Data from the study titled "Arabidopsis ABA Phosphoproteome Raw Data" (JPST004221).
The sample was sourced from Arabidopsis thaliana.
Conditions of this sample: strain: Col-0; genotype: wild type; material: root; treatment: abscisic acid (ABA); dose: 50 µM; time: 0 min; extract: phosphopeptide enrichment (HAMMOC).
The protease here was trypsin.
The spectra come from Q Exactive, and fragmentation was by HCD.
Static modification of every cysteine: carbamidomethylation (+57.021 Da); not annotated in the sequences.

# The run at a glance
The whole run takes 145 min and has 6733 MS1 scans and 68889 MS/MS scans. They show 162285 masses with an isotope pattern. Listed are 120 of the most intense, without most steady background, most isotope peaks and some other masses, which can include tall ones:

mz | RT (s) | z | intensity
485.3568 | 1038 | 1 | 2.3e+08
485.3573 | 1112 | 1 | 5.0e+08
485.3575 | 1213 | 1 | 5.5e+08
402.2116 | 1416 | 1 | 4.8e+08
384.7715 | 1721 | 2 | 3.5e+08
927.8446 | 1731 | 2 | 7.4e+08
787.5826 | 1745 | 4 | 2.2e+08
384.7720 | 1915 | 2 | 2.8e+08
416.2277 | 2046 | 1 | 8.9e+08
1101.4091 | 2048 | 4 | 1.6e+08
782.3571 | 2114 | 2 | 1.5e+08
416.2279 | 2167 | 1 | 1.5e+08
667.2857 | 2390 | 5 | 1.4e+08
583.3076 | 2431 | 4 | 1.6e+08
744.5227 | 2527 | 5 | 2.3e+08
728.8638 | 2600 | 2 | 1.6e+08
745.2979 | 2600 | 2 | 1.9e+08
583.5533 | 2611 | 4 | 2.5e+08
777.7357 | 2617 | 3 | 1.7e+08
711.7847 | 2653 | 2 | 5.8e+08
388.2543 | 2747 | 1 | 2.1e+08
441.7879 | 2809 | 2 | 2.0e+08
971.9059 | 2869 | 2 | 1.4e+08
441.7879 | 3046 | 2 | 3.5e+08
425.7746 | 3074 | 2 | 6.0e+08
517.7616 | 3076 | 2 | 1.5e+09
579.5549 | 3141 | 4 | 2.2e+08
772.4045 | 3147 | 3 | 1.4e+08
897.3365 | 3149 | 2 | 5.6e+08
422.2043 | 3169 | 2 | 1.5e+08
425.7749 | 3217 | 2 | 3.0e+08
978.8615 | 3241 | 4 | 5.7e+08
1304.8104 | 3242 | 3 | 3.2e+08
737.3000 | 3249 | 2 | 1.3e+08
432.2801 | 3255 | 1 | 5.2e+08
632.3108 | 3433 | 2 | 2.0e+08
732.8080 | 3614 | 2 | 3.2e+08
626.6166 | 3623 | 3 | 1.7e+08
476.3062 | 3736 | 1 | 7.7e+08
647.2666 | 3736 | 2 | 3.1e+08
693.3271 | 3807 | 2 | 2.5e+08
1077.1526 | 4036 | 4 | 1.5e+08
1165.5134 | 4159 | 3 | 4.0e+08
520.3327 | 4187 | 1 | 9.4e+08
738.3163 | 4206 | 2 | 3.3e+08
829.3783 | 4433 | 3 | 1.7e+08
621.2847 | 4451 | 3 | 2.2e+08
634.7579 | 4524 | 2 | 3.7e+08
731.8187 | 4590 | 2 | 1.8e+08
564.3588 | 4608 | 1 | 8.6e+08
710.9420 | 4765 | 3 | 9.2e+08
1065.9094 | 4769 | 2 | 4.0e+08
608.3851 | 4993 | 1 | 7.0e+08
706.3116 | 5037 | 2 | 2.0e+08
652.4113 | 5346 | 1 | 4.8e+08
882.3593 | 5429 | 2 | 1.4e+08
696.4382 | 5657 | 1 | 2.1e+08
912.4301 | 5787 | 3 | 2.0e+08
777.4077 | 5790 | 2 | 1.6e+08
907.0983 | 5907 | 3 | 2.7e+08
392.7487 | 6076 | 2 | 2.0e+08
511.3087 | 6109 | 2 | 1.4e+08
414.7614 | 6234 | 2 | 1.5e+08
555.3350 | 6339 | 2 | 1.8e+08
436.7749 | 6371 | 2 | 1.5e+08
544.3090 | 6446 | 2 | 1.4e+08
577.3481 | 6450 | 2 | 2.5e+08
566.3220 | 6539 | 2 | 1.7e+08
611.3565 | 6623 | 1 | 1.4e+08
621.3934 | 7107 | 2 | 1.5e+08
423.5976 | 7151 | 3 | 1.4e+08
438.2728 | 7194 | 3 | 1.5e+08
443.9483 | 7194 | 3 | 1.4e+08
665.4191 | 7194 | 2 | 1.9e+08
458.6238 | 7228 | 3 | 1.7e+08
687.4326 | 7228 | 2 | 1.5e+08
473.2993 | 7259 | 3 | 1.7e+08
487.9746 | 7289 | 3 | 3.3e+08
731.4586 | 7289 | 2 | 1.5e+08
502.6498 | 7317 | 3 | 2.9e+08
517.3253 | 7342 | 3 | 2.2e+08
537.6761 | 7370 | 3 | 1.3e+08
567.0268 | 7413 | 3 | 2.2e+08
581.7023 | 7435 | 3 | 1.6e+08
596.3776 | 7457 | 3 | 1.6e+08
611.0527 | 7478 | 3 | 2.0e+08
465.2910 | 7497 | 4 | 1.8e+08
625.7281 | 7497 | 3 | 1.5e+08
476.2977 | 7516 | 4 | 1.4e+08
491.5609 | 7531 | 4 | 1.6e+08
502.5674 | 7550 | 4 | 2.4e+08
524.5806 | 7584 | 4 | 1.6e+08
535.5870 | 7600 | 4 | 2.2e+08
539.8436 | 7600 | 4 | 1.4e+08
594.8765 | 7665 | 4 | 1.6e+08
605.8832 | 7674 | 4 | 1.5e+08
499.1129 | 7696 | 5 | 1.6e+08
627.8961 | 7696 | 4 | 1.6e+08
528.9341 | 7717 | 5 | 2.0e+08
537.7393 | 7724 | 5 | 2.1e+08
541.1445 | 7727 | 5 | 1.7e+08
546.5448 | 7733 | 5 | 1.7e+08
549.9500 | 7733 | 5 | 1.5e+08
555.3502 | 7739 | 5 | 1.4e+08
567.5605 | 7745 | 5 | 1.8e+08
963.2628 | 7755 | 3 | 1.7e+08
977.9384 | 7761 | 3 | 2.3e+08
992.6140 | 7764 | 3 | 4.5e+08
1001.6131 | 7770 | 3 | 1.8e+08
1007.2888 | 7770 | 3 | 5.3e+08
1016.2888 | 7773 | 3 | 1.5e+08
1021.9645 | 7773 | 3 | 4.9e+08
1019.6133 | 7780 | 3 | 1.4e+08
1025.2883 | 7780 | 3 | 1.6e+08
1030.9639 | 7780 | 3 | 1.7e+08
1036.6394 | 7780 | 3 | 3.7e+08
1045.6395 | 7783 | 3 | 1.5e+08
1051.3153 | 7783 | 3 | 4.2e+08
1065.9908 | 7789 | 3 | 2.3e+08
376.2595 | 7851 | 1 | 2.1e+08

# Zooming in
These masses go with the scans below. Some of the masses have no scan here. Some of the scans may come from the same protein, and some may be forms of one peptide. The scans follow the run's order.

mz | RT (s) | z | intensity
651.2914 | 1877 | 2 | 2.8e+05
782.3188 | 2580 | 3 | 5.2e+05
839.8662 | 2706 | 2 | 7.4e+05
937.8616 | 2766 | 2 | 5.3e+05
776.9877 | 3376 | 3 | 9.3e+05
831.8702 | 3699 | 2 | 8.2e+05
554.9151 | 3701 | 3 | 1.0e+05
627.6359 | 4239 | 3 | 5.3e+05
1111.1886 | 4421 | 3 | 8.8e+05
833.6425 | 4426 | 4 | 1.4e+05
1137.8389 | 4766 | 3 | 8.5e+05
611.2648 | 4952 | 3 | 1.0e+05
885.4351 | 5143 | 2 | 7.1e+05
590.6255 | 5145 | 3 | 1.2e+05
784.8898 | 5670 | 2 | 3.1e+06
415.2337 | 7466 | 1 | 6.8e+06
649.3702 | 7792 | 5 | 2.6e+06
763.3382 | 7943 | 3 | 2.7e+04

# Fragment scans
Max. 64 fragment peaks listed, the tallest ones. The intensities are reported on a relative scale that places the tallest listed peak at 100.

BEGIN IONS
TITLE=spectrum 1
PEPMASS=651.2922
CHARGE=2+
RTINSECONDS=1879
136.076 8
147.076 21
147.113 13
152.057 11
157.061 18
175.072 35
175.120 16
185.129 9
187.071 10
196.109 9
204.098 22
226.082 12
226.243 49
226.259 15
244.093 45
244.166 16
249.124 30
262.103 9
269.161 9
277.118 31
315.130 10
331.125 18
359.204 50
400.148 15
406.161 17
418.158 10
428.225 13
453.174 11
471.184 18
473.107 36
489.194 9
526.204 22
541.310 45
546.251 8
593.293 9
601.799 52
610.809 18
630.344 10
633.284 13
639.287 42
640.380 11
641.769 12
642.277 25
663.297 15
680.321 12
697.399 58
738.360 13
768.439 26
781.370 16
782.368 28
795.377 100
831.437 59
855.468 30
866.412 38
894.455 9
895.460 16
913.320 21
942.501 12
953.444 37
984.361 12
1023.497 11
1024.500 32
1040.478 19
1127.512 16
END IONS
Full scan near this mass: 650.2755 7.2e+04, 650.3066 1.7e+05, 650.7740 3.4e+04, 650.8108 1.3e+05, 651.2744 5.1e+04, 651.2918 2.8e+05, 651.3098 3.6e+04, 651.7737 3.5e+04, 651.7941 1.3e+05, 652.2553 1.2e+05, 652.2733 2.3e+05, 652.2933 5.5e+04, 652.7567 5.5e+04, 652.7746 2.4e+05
Sequences that fit: {"SSSSSAGVLS(+79.97)PSR": "98%"}
From: Probable UDP-N-acetylglucosamine--peptide N-acetylglucosaminyltransferase SPINDLY (SPY, Q96301)
Peak labels: a2 = 147.08; b2-H2O = 157.06; b2 = 175.07; y1 = 175.12; b3-H2O = 244.09; b3 = 262.10; b4-H2O = 331.13; y3 = 359.20; b5-H2O = 418.16; y4-H3PO4 = 428.23; b6-H2O = 489.19; y4 = 526.20; y5-H3PO4 = 541.31; y5 = 639.29; y6-H3PO4 = 640.38; b8 = 663.30; y7-H3PO4 = 697.40; y6 = 738.36; y8-H3PO4 = 768.44; y7 = 795.38; y9-H3PO4 = 855.47; y8 = 866.41; y10-H3PO4 = 942.50; y9 = 953.44; y10 = 1040.48; y11 = 1127.51

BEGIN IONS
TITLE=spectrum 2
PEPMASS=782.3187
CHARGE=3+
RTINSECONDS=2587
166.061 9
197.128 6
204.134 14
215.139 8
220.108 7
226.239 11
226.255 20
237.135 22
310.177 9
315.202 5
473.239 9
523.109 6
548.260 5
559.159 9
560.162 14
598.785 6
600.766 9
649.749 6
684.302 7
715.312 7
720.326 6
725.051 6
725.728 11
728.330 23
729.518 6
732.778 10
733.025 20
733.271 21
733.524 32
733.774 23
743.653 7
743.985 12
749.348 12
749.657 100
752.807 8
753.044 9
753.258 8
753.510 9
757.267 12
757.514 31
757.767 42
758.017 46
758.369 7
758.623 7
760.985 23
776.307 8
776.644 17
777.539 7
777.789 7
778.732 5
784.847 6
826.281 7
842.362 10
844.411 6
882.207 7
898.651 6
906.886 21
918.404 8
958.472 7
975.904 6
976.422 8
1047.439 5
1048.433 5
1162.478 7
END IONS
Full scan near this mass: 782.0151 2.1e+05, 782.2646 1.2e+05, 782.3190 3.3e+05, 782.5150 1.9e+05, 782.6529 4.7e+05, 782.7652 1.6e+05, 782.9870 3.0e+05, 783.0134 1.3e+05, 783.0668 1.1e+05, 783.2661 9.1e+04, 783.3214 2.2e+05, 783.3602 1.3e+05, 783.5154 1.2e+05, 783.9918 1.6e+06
Sequences that fit: {"DAQRNS(+79.97)SSKEDESFGM(+15.99)FEGK": "35%", "DAQRNSSS(+79.97)KEDESFGM(+15.99)FEGK": "30%", "DAQRNSS(+79.97)SKEDESFGM(+15.99)FEGK": "25%"}
From: Uncharacterized protein AT4g20720 (F21C20.70, Q9SVH5)
Peak labels (best match): y2 = 204.13; b11-H3PO4^2 = 600.77; b11^2 = 649.75; y6 = 684.30; precursor-H3PO4^3 = 749.66; precursor-CH4SO^3 = 760.99; precursor-H2O^3 = 776.31; precursor-NH3^3 = 776.64; y8 = 918.40; y9 = 1047.44; y10 = 1162.48

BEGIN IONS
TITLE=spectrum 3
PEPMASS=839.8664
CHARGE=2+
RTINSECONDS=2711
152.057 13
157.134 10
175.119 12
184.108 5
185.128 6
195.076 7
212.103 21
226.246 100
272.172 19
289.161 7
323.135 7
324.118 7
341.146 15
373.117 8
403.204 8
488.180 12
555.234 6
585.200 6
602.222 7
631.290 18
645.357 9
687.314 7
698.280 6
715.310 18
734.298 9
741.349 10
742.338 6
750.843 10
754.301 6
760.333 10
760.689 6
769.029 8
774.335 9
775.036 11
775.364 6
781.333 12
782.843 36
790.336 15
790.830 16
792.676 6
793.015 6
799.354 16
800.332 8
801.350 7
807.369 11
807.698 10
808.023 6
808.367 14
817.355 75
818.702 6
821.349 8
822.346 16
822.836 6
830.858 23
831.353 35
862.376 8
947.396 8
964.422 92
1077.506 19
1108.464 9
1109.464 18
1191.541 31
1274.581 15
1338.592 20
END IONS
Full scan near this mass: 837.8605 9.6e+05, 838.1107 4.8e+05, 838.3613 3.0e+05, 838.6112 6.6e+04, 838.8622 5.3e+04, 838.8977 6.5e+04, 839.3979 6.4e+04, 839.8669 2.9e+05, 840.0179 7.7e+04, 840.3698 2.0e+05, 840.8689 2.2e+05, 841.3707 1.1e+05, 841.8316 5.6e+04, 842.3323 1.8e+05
Sequences that fit: {"NPEM(+15.99)NLFGENNNNR": "99%"}
From: Uncharacterized protein AT4g20720 (F21C20.70, Q9SVH5)
Peak labels: y1 = 175.12; a2 = 184.11; b2-NH3 = 195.08; b2 = 212.10; y2 = 289.16; b3-H2O = 323.14; b3-NH3 = 324.12; b3 = 341.15; y3 = 403.20; b4 = 488.18; b5-NH3 = 585.20; b5 = 602.22; y5 = 631.29; a6 = 687.31; b6-NH3 = 698.28; b6 = 715.31; y13-CH4SO^2 = 750.84; y6 = 760.33; y13-NH3^2 = 774.34; y13^2 = 782.84; y7-NH3 = 800.33; y7 = 817.36; precursor-H2O^2 = 830.86; precursor-NH3^2 = 831.35; b7 = 862.38; y8-NH3 = 947.40; y8 = 964.42; y9 = 1077.51; y10 = 1191.54; y11-CH4SO = 1274.58; y11 = 1338.59

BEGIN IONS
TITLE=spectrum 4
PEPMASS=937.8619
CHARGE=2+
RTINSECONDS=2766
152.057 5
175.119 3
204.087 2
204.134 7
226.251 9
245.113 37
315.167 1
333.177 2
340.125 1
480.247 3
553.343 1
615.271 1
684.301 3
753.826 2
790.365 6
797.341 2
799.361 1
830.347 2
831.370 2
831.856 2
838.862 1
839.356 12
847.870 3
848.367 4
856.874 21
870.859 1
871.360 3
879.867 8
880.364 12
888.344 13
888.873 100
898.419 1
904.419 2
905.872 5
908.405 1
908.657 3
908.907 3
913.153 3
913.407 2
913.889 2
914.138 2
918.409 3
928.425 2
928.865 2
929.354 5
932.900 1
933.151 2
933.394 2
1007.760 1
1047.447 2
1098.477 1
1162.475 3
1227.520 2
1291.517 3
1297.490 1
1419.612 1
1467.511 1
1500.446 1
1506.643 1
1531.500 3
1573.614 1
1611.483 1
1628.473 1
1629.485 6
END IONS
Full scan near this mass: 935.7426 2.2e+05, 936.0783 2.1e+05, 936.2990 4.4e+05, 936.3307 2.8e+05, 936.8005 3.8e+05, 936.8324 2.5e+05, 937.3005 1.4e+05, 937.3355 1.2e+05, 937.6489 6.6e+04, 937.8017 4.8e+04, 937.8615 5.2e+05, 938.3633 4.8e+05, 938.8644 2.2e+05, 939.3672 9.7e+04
Sequences that fit: {"NS(+79.97)SSKEDESFGM(+15.99)FEGK": "95%"}
From: Uncharacterized protein AT4g20720 (F21C20.70, Q9SVH5)
Peak labels: y2 = 204.13; y3-H2O = 315.17; y3 = 333.18; y4 = 480.25; b6-H3PO4 = 615.27; y6 = 684.30; y13^2 = 753.83; y14^2 = 797.34; y7 = 831.37; y15-H3PO4^2 = 831.86; precursor-H3PO4^2 = 888.87; y8 = 918.41; precursor-H2O^2 = 928.87; precursor-NH3^2 = 929.35; y9 = 1047.45; y10-CH4SO = 1098.48; y10 = 1162.48; y11-CH4SO = 1227.52; y11 = 1291.52; b12-H3PO4 = 1297.49; y12 = 1419.61; y13 = 1506.64; b14-H3PO4 = 1573.61

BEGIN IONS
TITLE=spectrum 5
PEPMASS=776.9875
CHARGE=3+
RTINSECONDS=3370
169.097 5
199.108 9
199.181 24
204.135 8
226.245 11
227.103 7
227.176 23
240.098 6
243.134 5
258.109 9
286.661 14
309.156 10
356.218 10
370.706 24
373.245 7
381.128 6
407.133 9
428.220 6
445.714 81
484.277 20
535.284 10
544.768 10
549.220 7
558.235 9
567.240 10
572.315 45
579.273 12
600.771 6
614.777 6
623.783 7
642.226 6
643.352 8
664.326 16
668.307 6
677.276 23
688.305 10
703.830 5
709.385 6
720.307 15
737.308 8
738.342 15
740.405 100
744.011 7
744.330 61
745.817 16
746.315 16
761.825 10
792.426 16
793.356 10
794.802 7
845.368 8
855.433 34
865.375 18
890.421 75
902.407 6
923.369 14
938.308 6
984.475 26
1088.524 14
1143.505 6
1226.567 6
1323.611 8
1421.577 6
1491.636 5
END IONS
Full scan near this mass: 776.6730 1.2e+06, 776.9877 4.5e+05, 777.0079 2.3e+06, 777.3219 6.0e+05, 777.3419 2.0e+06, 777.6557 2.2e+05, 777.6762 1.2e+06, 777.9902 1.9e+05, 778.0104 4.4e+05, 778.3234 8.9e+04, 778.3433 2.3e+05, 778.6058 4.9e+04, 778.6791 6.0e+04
Sequences that fit: {"DAQRNS(+79.97)SSKEDESFGMFEGK": "40%", "DAQRNSS(+79.97)SKEDESFGMFEGK": "30%", "DAQRNSSS(+79.97)KEDESFGMFEGK": "15%"}
From: Uncharacterized protein AT4g20720 (F21C20.70, Q9SVH5)
Peak labels (best match): y2 = 204.14; b11-H3PO4^2 = 600.77; y6 = 668.31; y13-NH3^2 = 737.31; precursor-H3PO4^3 = 744.33; y13^2 = 745.82; y13^2 iso1 = 746.32; y8 = 902.41

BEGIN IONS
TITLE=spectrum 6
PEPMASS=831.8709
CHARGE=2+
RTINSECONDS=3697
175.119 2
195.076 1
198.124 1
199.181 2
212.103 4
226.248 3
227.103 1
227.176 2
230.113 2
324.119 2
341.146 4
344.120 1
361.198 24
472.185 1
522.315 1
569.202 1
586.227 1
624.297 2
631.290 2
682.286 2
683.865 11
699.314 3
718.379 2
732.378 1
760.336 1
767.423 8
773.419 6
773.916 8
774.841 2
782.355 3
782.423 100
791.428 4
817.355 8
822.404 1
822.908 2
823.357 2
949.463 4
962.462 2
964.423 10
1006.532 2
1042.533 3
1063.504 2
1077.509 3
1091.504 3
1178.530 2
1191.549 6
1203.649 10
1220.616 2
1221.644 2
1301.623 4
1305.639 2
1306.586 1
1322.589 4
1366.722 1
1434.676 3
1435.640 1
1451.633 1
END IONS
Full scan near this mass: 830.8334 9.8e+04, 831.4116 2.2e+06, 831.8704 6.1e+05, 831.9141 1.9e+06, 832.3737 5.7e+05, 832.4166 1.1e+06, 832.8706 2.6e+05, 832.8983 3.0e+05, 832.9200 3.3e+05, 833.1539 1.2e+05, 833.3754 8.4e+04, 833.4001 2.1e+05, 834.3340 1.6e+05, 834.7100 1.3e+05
Relative to scan 3, the neutral mass is about 15.99 Da lighter. Recurring here: scan 3's b3, y1, y5, y6, y7, y8, y9 and y10. Moved by the same mass, divided by the ion's charge: that scan's b4 to 472.19, b5 to 586.23, b6 to 699.31, y11 to 1322.59, y13^2 to 774.84.
Sequences that fit: {"NPEMNLFGENNNNR": "99%"}
From: Uncharacterized protein AT4g20720 (F21C20.70, Q9SVH5)
Peak labels: y1 = 175.12; b2-NH3 = 195.08; b2 = 212.10; b3-NH3 = 324.12; b3 = 341.15; b4 = 472.19; b5-NH3 = 569.20; b5 = 586.23; y5 = 631.29; b6-NH3 = 682.29; b6 = 699.31; y6 = 760.34; y13^2 = 774.84; y7 = 817.36; precursor-NH3^2 = 823.36; y8 = 964.42; y9 = 1077.51; y10 = 1191.55; y11 = 1322.59; y12 = 1451.63
Probable co-eluting peptide: LLEQDNPDLGYDAAK (2+, m/z 831.41): b2 = 227.18; y6 = 624.30; y9 = 949.46; y10 = 1063.50; y11 = 1178.53; y12 = 1306.59; y13 = 1435.64

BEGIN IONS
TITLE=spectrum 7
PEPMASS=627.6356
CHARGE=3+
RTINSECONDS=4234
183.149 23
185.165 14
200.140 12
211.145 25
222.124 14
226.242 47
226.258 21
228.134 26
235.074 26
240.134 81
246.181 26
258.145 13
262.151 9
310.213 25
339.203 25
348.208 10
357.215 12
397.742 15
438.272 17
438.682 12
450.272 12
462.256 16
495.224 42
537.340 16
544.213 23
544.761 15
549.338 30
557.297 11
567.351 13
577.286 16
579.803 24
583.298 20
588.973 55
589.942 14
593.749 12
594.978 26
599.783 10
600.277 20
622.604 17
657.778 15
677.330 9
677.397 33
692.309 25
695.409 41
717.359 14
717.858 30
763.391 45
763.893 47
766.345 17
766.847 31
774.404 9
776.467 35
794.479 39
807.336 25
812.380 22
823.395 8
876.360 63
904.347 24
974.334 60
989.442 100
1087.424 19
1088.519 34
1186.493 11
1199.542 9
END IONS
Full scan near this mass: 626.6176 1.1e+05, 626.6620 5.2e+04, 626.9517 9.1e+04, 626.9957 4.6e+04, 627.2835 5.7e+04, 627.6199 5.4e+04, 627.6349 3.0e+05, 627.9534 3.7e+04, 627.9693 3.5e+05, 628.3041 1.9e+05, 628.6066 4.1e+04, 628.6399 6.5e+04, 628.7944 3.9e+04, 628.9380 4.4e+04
Sequences that fit: {"EKPLVQVLS(+79.97)DDDSEVK": "99%"}
From: hypothetical protein (AT9943_LOCUS11279, A0A7G2EQX4)
Peak labels: internal PL-CO = 183.15; internal VQ-CO = 200.14; internal PL = 211.15; internal VQ = 228.13; b2-H2O = 240.13; y2 = 246.18; b2 = 258.15; internal PLV = 310.21; b6-H2O^2 = 339.20; b6^2 = 348.21; y3-H2O = 357.22; b7^2 = 397.74; internal PLVQ = 438.27; y8-H3PO4^2 = 438.68; b4-H2O = 450.27; y4 = 462.26; y9-H3PO4^2 = 495.22; internal PLVQV = 537.34; y9^2 = 544.21; y10-H3PO4^2 = 544.76; b5-H2O = 549.34; b5 = 567.35; y5 = 577.29; y10^2 = 593.75; precursor-H3PO4^3 = 594.98; y11^2 = 657.78; b6-H2O = 677.40; y6 = 692.31; b6 = 695.41; y14-H3PO4^2 = 763.39; y14-H3PO4^2 iso1 = 763.89; b7-H2O = 776.47; b7 = 794.48; y7 = 807.34; y14^2 = 812.38; y8-H3PO4 = 876.36; y8 = 974.33; y9-H3PO4 = 989.44; y9 = 1087.42; y10-H3PO4 = 1088.52; y10 = 1186.49

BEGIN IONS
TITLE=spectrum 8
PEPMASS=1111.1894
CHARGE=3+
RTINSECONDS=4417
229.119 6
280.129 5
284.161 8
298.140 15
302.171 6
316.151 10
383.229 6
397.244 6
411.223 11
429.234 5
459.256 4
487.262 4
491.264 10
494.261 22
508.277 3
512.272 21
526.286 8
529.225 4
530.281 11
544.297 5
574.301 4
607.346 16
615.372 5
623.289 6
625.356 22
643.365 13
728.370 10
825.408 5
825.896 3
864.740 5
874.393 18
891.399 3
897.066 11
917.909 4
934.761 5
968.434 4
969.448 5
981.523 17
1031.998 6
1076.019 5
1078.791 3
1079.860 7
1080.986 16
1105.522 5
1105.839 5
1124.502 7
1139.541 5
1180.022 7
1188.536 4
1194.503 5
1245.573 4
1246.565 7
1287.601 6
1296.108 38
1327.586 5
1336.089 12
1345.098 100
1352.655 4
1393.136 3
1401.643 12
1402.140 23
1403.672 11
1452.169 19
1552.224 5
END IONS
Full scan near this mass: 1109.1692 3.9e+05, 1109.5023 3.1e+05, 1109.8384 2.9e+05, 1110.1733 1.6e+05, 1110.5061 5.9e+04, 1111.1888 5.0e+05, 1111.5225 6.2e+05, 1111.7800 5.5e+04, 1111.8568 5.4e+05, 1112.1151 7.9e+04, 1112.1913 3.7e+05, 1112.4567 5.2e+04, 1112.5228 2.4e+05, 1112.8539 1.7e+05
Sequences that fit: {"EVSITLPTDQSPQTSPGSSSSPS(+79.97)PRPSGGSPAR": "90%"}
From: Ethylene-responsive transcription factor ERF025 (ERF025, Q9FJ90)
Peak labels: b2 = 229.12; internal SIT-H2O = 284.16; b3-H2O = 298.14; internal SIT = 302.17; b3 = 316.15; b4-H2O = 411.22; b4 = 429.23; y5 = 487.26; y10^2 = 491.26; b5-H2O = 512.27; internal PTDQS = 529.23; b5 = 530.28; y12-H3PO4^2 = 574.30; a6 = 615.37; y12^2 = 623.29; b6-H2O = 625.36; b6 = 643.37; y8 = 728.37; y18-H3PO4^2 = 825.41; y18^2 = 874.39; y19^2 = 917.91; y20^2 = 968.43; y10 = 981.52; y22-H3PO4^2 = 1032.00; y22^2 = 1080.99; precursor-NH3^3 = 1105.52; y23^2 = 1124.50; y24-H3PO4^2 = 1139.54; y24-NH3^2 = 1180.02; y24^2 = 1188.54; y12 = 1245.57; y27-H3PO4^2 = 1296.11; y27-H2O^2 = 1336.09; y27^2 = 1345.10; y28-H3PO4^2 = 1352.66; y28-NH3^2 = 1393.14; y28^2 = 1401.64; y28^2 iso1 = 1402.14; y29^2 = 1452.17; y31^2 = 1552.22

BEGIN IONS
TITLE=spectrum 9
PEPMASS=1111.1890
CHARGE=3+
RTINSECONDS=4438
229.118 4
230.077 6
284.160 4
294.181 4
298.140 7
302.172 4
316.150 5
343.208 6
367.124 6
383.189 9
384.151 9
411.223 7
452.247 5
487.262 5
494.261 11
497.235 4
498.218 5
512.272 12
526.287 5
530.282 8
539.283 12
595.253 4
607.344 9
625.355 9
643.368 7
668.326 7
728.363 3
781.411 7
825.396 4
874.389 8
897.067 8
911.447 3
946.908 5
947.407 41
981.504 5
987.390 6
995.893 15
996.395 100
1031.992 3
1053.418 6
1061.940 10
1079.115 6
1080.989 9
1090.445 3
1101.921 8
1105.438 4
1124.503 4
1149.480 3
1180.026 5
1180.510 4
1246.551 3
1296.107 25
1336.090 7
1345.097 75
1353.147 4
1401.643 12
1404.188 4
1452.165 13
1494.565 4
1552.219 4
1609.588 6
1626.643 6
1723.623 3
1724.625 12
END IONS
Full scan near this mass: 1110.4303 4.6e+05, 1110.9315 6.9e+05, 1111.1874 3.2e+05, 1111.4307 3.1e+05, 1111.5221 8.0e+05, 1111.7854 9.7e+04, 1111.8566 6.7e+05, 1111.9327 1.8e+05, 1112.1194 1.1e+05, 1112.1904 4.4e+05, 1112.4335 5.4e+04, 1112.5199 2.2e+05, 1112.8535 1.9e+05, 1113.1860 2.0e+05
Sequences that fit: {"EVSITLPTDQSPQTSPGSSSS(+79.97)PSPRPSGGSPAR": "30%", "EVSITLPTDQSPQTSPGSSSSPS(+79.97)PRPSGGSPAR": "30%", "EVSITLPTDQSPQTSPGSS(+79.97)SSPSPRPSGGSPAR": "10%", "EVSITLPTDQSPQTSPGSSS(+79.97)SPSPRPSGGSPAR": "10%", "other": "20%"}
From: Ethylene-responsive transcription factor ERF025 (ERF025, Q9FJ90), if the peptide is right
Peak labels (best match): b2 = 229.12; internal SIT-H2O = 284.16; b3-H2O = 298.14; internal SIT = 302.17; b3 = 316.15; y3 = 343.21; b4-H2O = 411.22; y5 = 487.26; b5-H2O = 512.27; b5 = 530.28; b6-H2O = 625.36; b6 = 643.37; y8 = 728.36; y18-H3PO4^2 = 825.40; y18^2 = 874.39; y22-H3PO4^2 = 1031.99; y22^2 = 1080.99; y23^2 = 1124.50; y24-NH3^2 = 1180.03; y27-H3PO4^2 = 1296.11; y27-H2O^2 = 1336.09; y27^2 = 1345.10; y28^2 = 1401.64; y29^2 = 1452.17; y31^2 = 1552.22

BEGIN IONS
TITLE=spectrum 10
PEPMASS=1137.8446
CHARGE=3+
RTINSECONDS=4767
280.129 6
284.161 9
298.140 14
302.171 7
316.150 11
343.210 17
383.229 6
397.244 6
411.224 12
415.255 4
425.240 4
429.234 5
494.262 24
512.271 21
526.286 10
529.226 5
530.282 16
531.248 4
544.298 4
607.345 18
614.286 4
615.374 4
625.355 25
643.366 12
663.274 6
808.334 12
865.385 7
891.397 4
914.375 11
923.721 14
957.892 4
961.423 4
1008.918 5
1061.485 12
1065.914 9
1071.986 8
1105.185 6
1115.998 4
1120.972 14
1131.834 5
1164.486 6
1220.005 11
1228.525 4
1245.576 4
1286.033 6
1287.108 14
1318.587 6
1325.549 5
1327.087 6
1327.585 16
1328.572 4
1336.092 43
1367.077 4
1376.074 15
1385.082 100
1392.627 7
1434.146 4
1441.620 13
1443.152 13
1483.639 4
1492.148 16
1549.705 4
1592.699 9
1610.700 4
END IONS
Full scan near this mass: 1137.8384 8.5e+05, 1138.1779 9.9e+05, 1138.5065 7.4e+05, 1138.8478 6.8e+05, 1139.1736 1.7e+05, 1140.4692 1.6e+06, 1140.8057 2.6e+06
Against scan 8, this peptide measures about 79.97 Da heavier. The peaks in common include scan 8's b3, b4, b5 and b6. Moved by the same mass, divided by the ion's charge: that scan's y8 to 808.33, y10 to 1061.49, y10^2 to 531.25, y12 to 1325.55, y12^2 to 663.27.
Sequences that fit: {"EVSITLPTDQSPQTSPGSSSSPS(+79.97)PRPSGGS(+79.97)PAR": "75%", "EVSITLPTDQSPQTSPGSSSSPS(+79.97)PRPS(+79.97)GGSPAR": "10%"}
From: Ethylene-responsive transcription factor ERF025 (ERF025, Q9FJ90)
Peak labels (best match): internal SIT-H2O = 284.16; b3-H2O = 298.14; internal SIT = 302.17; b3 = 316.15; y3 = 343.21; b4-H2O = 411.22; internal SITL = 415.26; b4 = 429.23; b5-H2O = 512.27; internal PTDQS = 529.23; b5 = 530.28; y10^2 = 531.25; y12-H3PO4^2 = 614.29; a6 = 615.37; b6-H2O = 625.36; b6 = 643.37; y12^2 = 663.27; y8 = 808.33; y18-H3PO4^2 = 865.39; y18^2 = 914.38; y19^2 = 957.89; y10 = 1061.49; y22-H3PO4^2 = 1071.99; precursor-H3PO4^3 = 1105.19; y22^2 = 1120.97; precursor-H2O^3 = 1131.83; y23^2 = 1164.49; y24-NH3^2 = 1220.01; y24^2 = 1228.53; y25^2 = 1286.03; y12 = 1325.55; y27-H3PO4^2 = 1336.09; y27-H2O^2 = 1376.07; y27^2 = 1385.08; y28-H3PO4^2 = 1392.63; y28^2 = 1441.62; b29-NH3^2 = 1443.15; y29-NH3^2 = 1483.64; y29^2 = 1492.15; b32-NH3^2 = 1610.70

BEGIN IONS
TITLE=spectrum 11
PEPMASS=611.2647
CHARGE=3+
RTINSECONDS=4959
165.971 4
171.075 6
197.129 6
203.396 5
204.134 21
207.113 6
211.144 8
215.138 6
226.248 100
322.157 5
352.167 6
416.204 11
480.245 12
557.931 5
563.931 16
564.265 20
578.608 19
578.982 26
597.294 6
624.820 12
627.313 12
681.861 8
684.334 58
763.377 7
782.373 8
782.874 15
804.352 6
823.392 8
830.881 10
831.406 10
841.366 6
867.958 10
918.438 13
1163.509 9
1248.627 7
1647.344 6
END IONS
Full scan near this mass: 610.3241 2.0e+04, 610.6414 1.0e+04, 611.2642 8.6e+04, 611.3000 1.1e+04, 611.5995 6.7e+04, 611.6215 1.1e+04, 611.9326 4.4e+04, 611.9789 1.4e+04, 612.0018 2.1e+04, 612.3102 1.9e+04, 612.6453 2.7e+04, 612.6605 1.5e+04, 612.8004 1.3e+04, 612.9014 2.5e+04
Sequences that fit: {"TS(+79.97)SSKVDESFGFFEGK": "65%", "T(+79.97)SSSKVDESFGFFEGK": "20%", "other": "15%"}
From: Uncharacterized protein AT4g20720 (F21C20.70, Q9SVH5)
Peak labels (best match): b2-H3PO4 = 171.08; y2 = 204.13; internal FGF = 352.17; y7^2 = 416.20; y4 = 480.25; precursor-H3PO4^3 = 578.61; y5 = 627.31; y6 = 684.33; y14^2 = 782.37; y7 = 831.41; y8 = 918.44

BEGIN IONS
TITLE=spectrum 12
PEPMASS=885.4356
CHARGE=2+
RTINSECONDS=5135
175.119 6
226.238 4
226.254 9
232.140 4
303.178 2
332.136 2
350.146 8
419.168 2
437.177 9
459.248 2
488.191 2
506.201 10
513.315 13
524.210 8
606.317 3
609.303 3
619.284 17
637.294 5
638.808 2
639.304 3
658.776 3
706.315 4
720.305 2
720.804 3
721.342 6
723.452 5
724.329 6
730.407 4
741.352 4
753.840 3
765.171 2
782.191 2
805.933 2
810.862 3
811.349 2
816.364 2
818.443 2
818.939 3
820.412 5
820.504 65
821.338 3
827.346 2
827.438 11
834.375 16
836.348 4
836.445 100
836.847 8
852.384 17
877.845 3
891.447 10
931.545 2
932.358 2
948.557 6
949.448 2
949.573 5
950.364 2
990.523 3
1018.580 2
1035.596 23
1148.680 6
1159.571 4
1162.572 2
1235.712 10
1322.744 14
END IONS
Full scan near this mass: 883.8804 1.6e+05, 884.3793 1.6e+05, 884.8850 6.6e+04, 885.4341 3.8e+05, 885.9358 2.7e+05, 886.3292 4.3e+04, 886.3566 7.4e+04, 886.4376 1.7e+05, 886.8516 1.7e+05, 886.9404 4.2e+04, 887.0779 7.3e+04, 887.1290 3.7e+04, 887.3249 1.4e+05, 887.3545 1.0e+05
Sequences that fit: {"(+42.01)-S(+79.97)THSSISQPPLPLAGR": "85%", "(+42.01)-ST(+79.97)HSSISQPPLPLAGR": "10%"}
From: NADPH-dependent aldehyde reductase-like protein, chloroplastic (At3g03980, Q9SQR4)
Peak labels (best match): y1 = 175.12; y2 = 232.14; y3 = 303.18; b3-H3PO4 = 350.15; b4-H3PO4 = 437.18; y5 = 513.32; b9^2 = 524.21; b6-H3PO4 = 637.29; y7 = 723.45; b7-H3PO4 = 724.33; y14^2 = 730.41; y8 = 820.50; precursor-H3PO4^2 = 836.45; b8-H3PO4 = 852.38; y9-NH3 = 931.55; b8-H2O = 932.36; y9 = 948.56; b8 = 950.36; y10 = 1035.60; y11 = 1148.68; b11-H3PO4 = 1159.57; y12 = 1235.71; y13 = 1322.74

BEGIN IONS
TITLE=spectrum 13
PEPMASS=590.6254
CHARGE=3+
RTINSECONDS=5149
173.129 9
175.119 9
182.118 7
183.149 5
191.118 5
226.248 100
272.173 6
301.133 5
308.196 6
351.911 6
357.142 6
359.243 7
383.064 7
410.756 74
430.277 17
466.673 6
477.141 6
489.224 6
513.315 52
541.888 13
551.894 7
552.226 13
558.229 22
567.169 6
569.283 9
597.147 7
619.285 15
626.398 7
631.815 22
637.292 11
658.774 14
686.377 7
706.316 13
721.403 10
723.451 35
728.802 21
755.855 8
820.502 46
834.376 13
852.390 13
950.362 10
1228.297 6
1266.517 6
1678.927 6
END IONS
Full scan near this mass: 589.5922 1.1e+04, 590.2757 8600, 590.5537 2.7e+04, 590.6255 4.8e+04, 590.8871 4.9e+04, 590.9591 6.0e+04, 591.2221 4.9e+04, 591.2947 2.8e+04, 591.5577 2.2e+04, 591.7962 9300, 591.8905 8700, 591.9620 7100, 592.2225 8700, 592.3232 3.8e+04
Sequences that fit: {"(+42.01)-STHSS(+79.97)ISQPPLPLAGR": "40%", "(+42.01)-STHS(+79.97)SISQPPLPLAGR": "35%", "(+42.01)-STHSSIS(+79.97)QPPLPLAGR": "5%", "(+42.01)-S(+79.97)THSSISQPPLPLAGR": "5%", "other": "15%"}
From: NADPH-dependent aldehyde reductase-like protein, chloroplastic (At3g03980, Q9SQR4)
Peak labels (best match): y1 = 175.12; internal PPL = 308.20; y8^2 = 410.76; y5 = 513.32; y6 = 626.40; b6-H3PO4 = 637.29; y14-H3PO4^2 = 721.40; y7 = 723.45; y8 = 820.50; b8-H3PO4 = 852.39; b8 = 950.36

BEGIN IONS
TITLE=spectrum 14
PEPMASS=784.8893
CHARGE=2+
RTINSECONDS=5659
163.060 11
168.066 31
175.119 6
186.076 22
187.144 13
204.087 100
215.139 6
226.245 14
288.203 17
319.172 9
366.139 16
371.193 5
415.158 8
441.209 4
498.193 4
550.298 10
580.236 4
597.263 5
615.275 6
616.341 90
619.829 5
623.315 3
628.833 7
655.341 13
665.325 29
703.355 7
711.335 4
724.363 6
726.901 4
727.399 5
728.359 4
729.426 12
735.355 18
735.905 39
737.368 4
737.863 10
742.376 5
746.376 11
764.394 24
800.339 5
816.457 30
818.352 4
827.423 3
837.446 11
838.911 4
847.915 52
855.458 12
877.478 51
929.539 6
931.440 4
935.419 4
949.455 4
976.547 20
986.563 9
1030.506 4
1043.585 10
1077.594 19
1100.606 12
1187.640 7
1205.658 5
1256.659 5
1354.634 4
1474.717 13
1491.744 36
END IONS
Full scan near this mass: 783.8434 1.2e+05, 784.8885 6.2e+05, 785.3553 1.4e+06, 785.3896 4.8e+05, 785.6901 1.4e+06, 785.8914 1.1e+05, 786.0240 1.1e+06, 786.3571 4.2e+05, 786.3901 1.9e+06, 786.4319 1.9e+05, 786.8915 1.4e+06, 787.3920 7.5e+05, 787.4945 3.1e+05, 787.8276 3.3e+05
Sequences that fit: {"TLS(+79.97)SGGGLSIPSLGSR": "95%"}
From: NOT2/NOT3/NOT5 C-terminal domain-containing protein (AN1_LOCUS836, A0A654EIE3)
Peak labels: y1 = 175.12; a2 = 187.14; b2 = 215.14; y3 = 319.17; b4-H3PO4 = 371.19; y6 = 616.34; y14-H3PO4^2 = 628.83; b8-H3PO4 = 655.34; y7 = 729.43; precursor-H3PO4^2 = 735.91; b9-H3PO4 = 742.38; y8 = 816.46; b10-H3PO4 = 855.46; y9 = 929.54; b10-H2O = 935.42; y10 = 986.56; y11 = 1043.59; y12 = 1100.61; y13 = 1187.64; y14-H3PO4 = 1256.66; y14 = 1354.63

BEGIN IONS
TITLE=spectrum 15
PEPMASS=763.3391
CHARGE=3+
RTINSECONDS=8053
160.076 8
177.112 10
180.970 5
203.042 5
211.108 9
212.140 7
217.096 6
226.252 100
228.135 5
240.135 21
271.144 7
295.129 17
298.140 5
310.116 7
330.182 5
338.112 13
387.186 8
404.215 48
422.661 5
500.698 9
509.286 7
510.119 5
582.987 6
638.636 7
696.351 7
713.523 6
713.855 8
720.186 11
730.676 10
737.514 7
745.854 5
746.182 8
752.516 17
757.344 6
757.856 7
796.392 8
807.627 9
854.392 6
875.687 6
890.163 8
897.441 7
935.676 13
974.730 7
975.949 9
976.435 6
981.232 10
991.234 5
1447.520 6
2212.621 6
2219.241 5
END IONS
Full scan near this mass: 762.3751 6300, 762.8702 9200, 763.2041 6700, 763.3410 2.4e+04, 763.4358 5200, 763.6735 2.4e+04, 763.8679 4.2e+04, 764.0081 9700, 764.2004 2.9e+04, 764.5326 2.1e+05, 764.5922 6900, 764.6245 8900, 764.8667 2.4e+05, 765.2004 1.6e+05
Sequences that fit: unassigned

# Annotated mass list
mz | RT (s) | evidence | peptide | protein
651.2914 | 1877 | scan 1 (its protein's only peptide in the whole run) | SSSSSAGVLS(+79.97)PSR | SPY (rests on one peptide)
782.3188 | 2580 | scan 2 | DAQRNS(+79.97)SSKEDESFGM(+15.99)FEGK (site uncertain) | F21C20.70
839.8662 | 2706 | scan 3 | NPEM(+15.99)NLFGENNNNR | F21C20.70
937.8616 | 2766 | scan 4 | NS(+79.97)SSKEDESFGM(+15.99)FEGK | F21C20.70
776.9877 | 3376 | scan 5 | DAQRNS(+79.97)SSKEDESFGMFEGK (site uncertain) | F21C20.70
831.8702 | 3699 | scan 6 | NPEMNLFGENNNNR | F21C20.70
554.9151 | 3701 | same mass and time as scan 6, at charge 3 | NPEMNLFGENNNNR | F21C20.70
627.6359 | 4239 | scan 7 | EKPLVQVLS(+79.97)DDDSEVK | hypothetical protein (A0A7G2EQX4)
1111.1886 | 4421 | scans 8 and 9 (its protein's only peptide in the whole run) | EVSITLPTDQSPQTSPGSSSSPS(+79.97)PRPSGGSPAR | ERF025 (rests on one peptide)
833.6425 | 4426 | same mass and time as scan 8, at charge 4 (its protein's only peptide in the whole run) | EVSITLPTDQSPQTSPGSSSSPS(+79.97)PRPSGGSPAR | ERF025 (rests on one peptide)
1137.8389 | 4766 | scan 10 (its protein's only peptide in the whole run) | EVSITLPTDQSPQTSPGSSSSPS(+79.97)PRPSGGS(+79.97)PAR (site uncertain) | ERF025 (rests on one peptide)
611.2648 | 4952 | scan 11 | TS(+79.97)SSKVDESFGFFEGK (site uncertain) | F21C20.70
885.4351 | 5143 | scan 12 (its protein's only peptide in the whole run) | (+42.01)-S(+79.97)THSSISQPPLPLAGR (site uncertain) | At3g03980 (rests on one peptide)
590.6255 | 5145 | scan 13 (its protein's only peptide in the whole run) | (+42.01)-STHSS(+79.97)ISQPPLPLAGR (site uncertain) | At3g03980 (rests on one peptide)
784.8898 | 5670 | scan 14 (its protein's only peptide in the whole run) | TLS(+79.97)SGGGLSIPSLGSR | NOT2/NOT3/NOT5 C-terminal domain-containing protein (A0A654EIE3) (rests on one peptide)
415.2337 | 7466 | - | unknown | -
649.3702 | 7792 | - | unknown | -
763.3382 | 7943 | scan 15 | unknown | -

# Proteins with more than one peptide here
- Scans 2, 3, 4, 5, 6 and 11: 4 peptides of Uncharacterized protein AT4g20720 (F21C20.70, Q9SVH5). These scans cover residues 325-340, 362-381 and 650-663 of its 758 residues.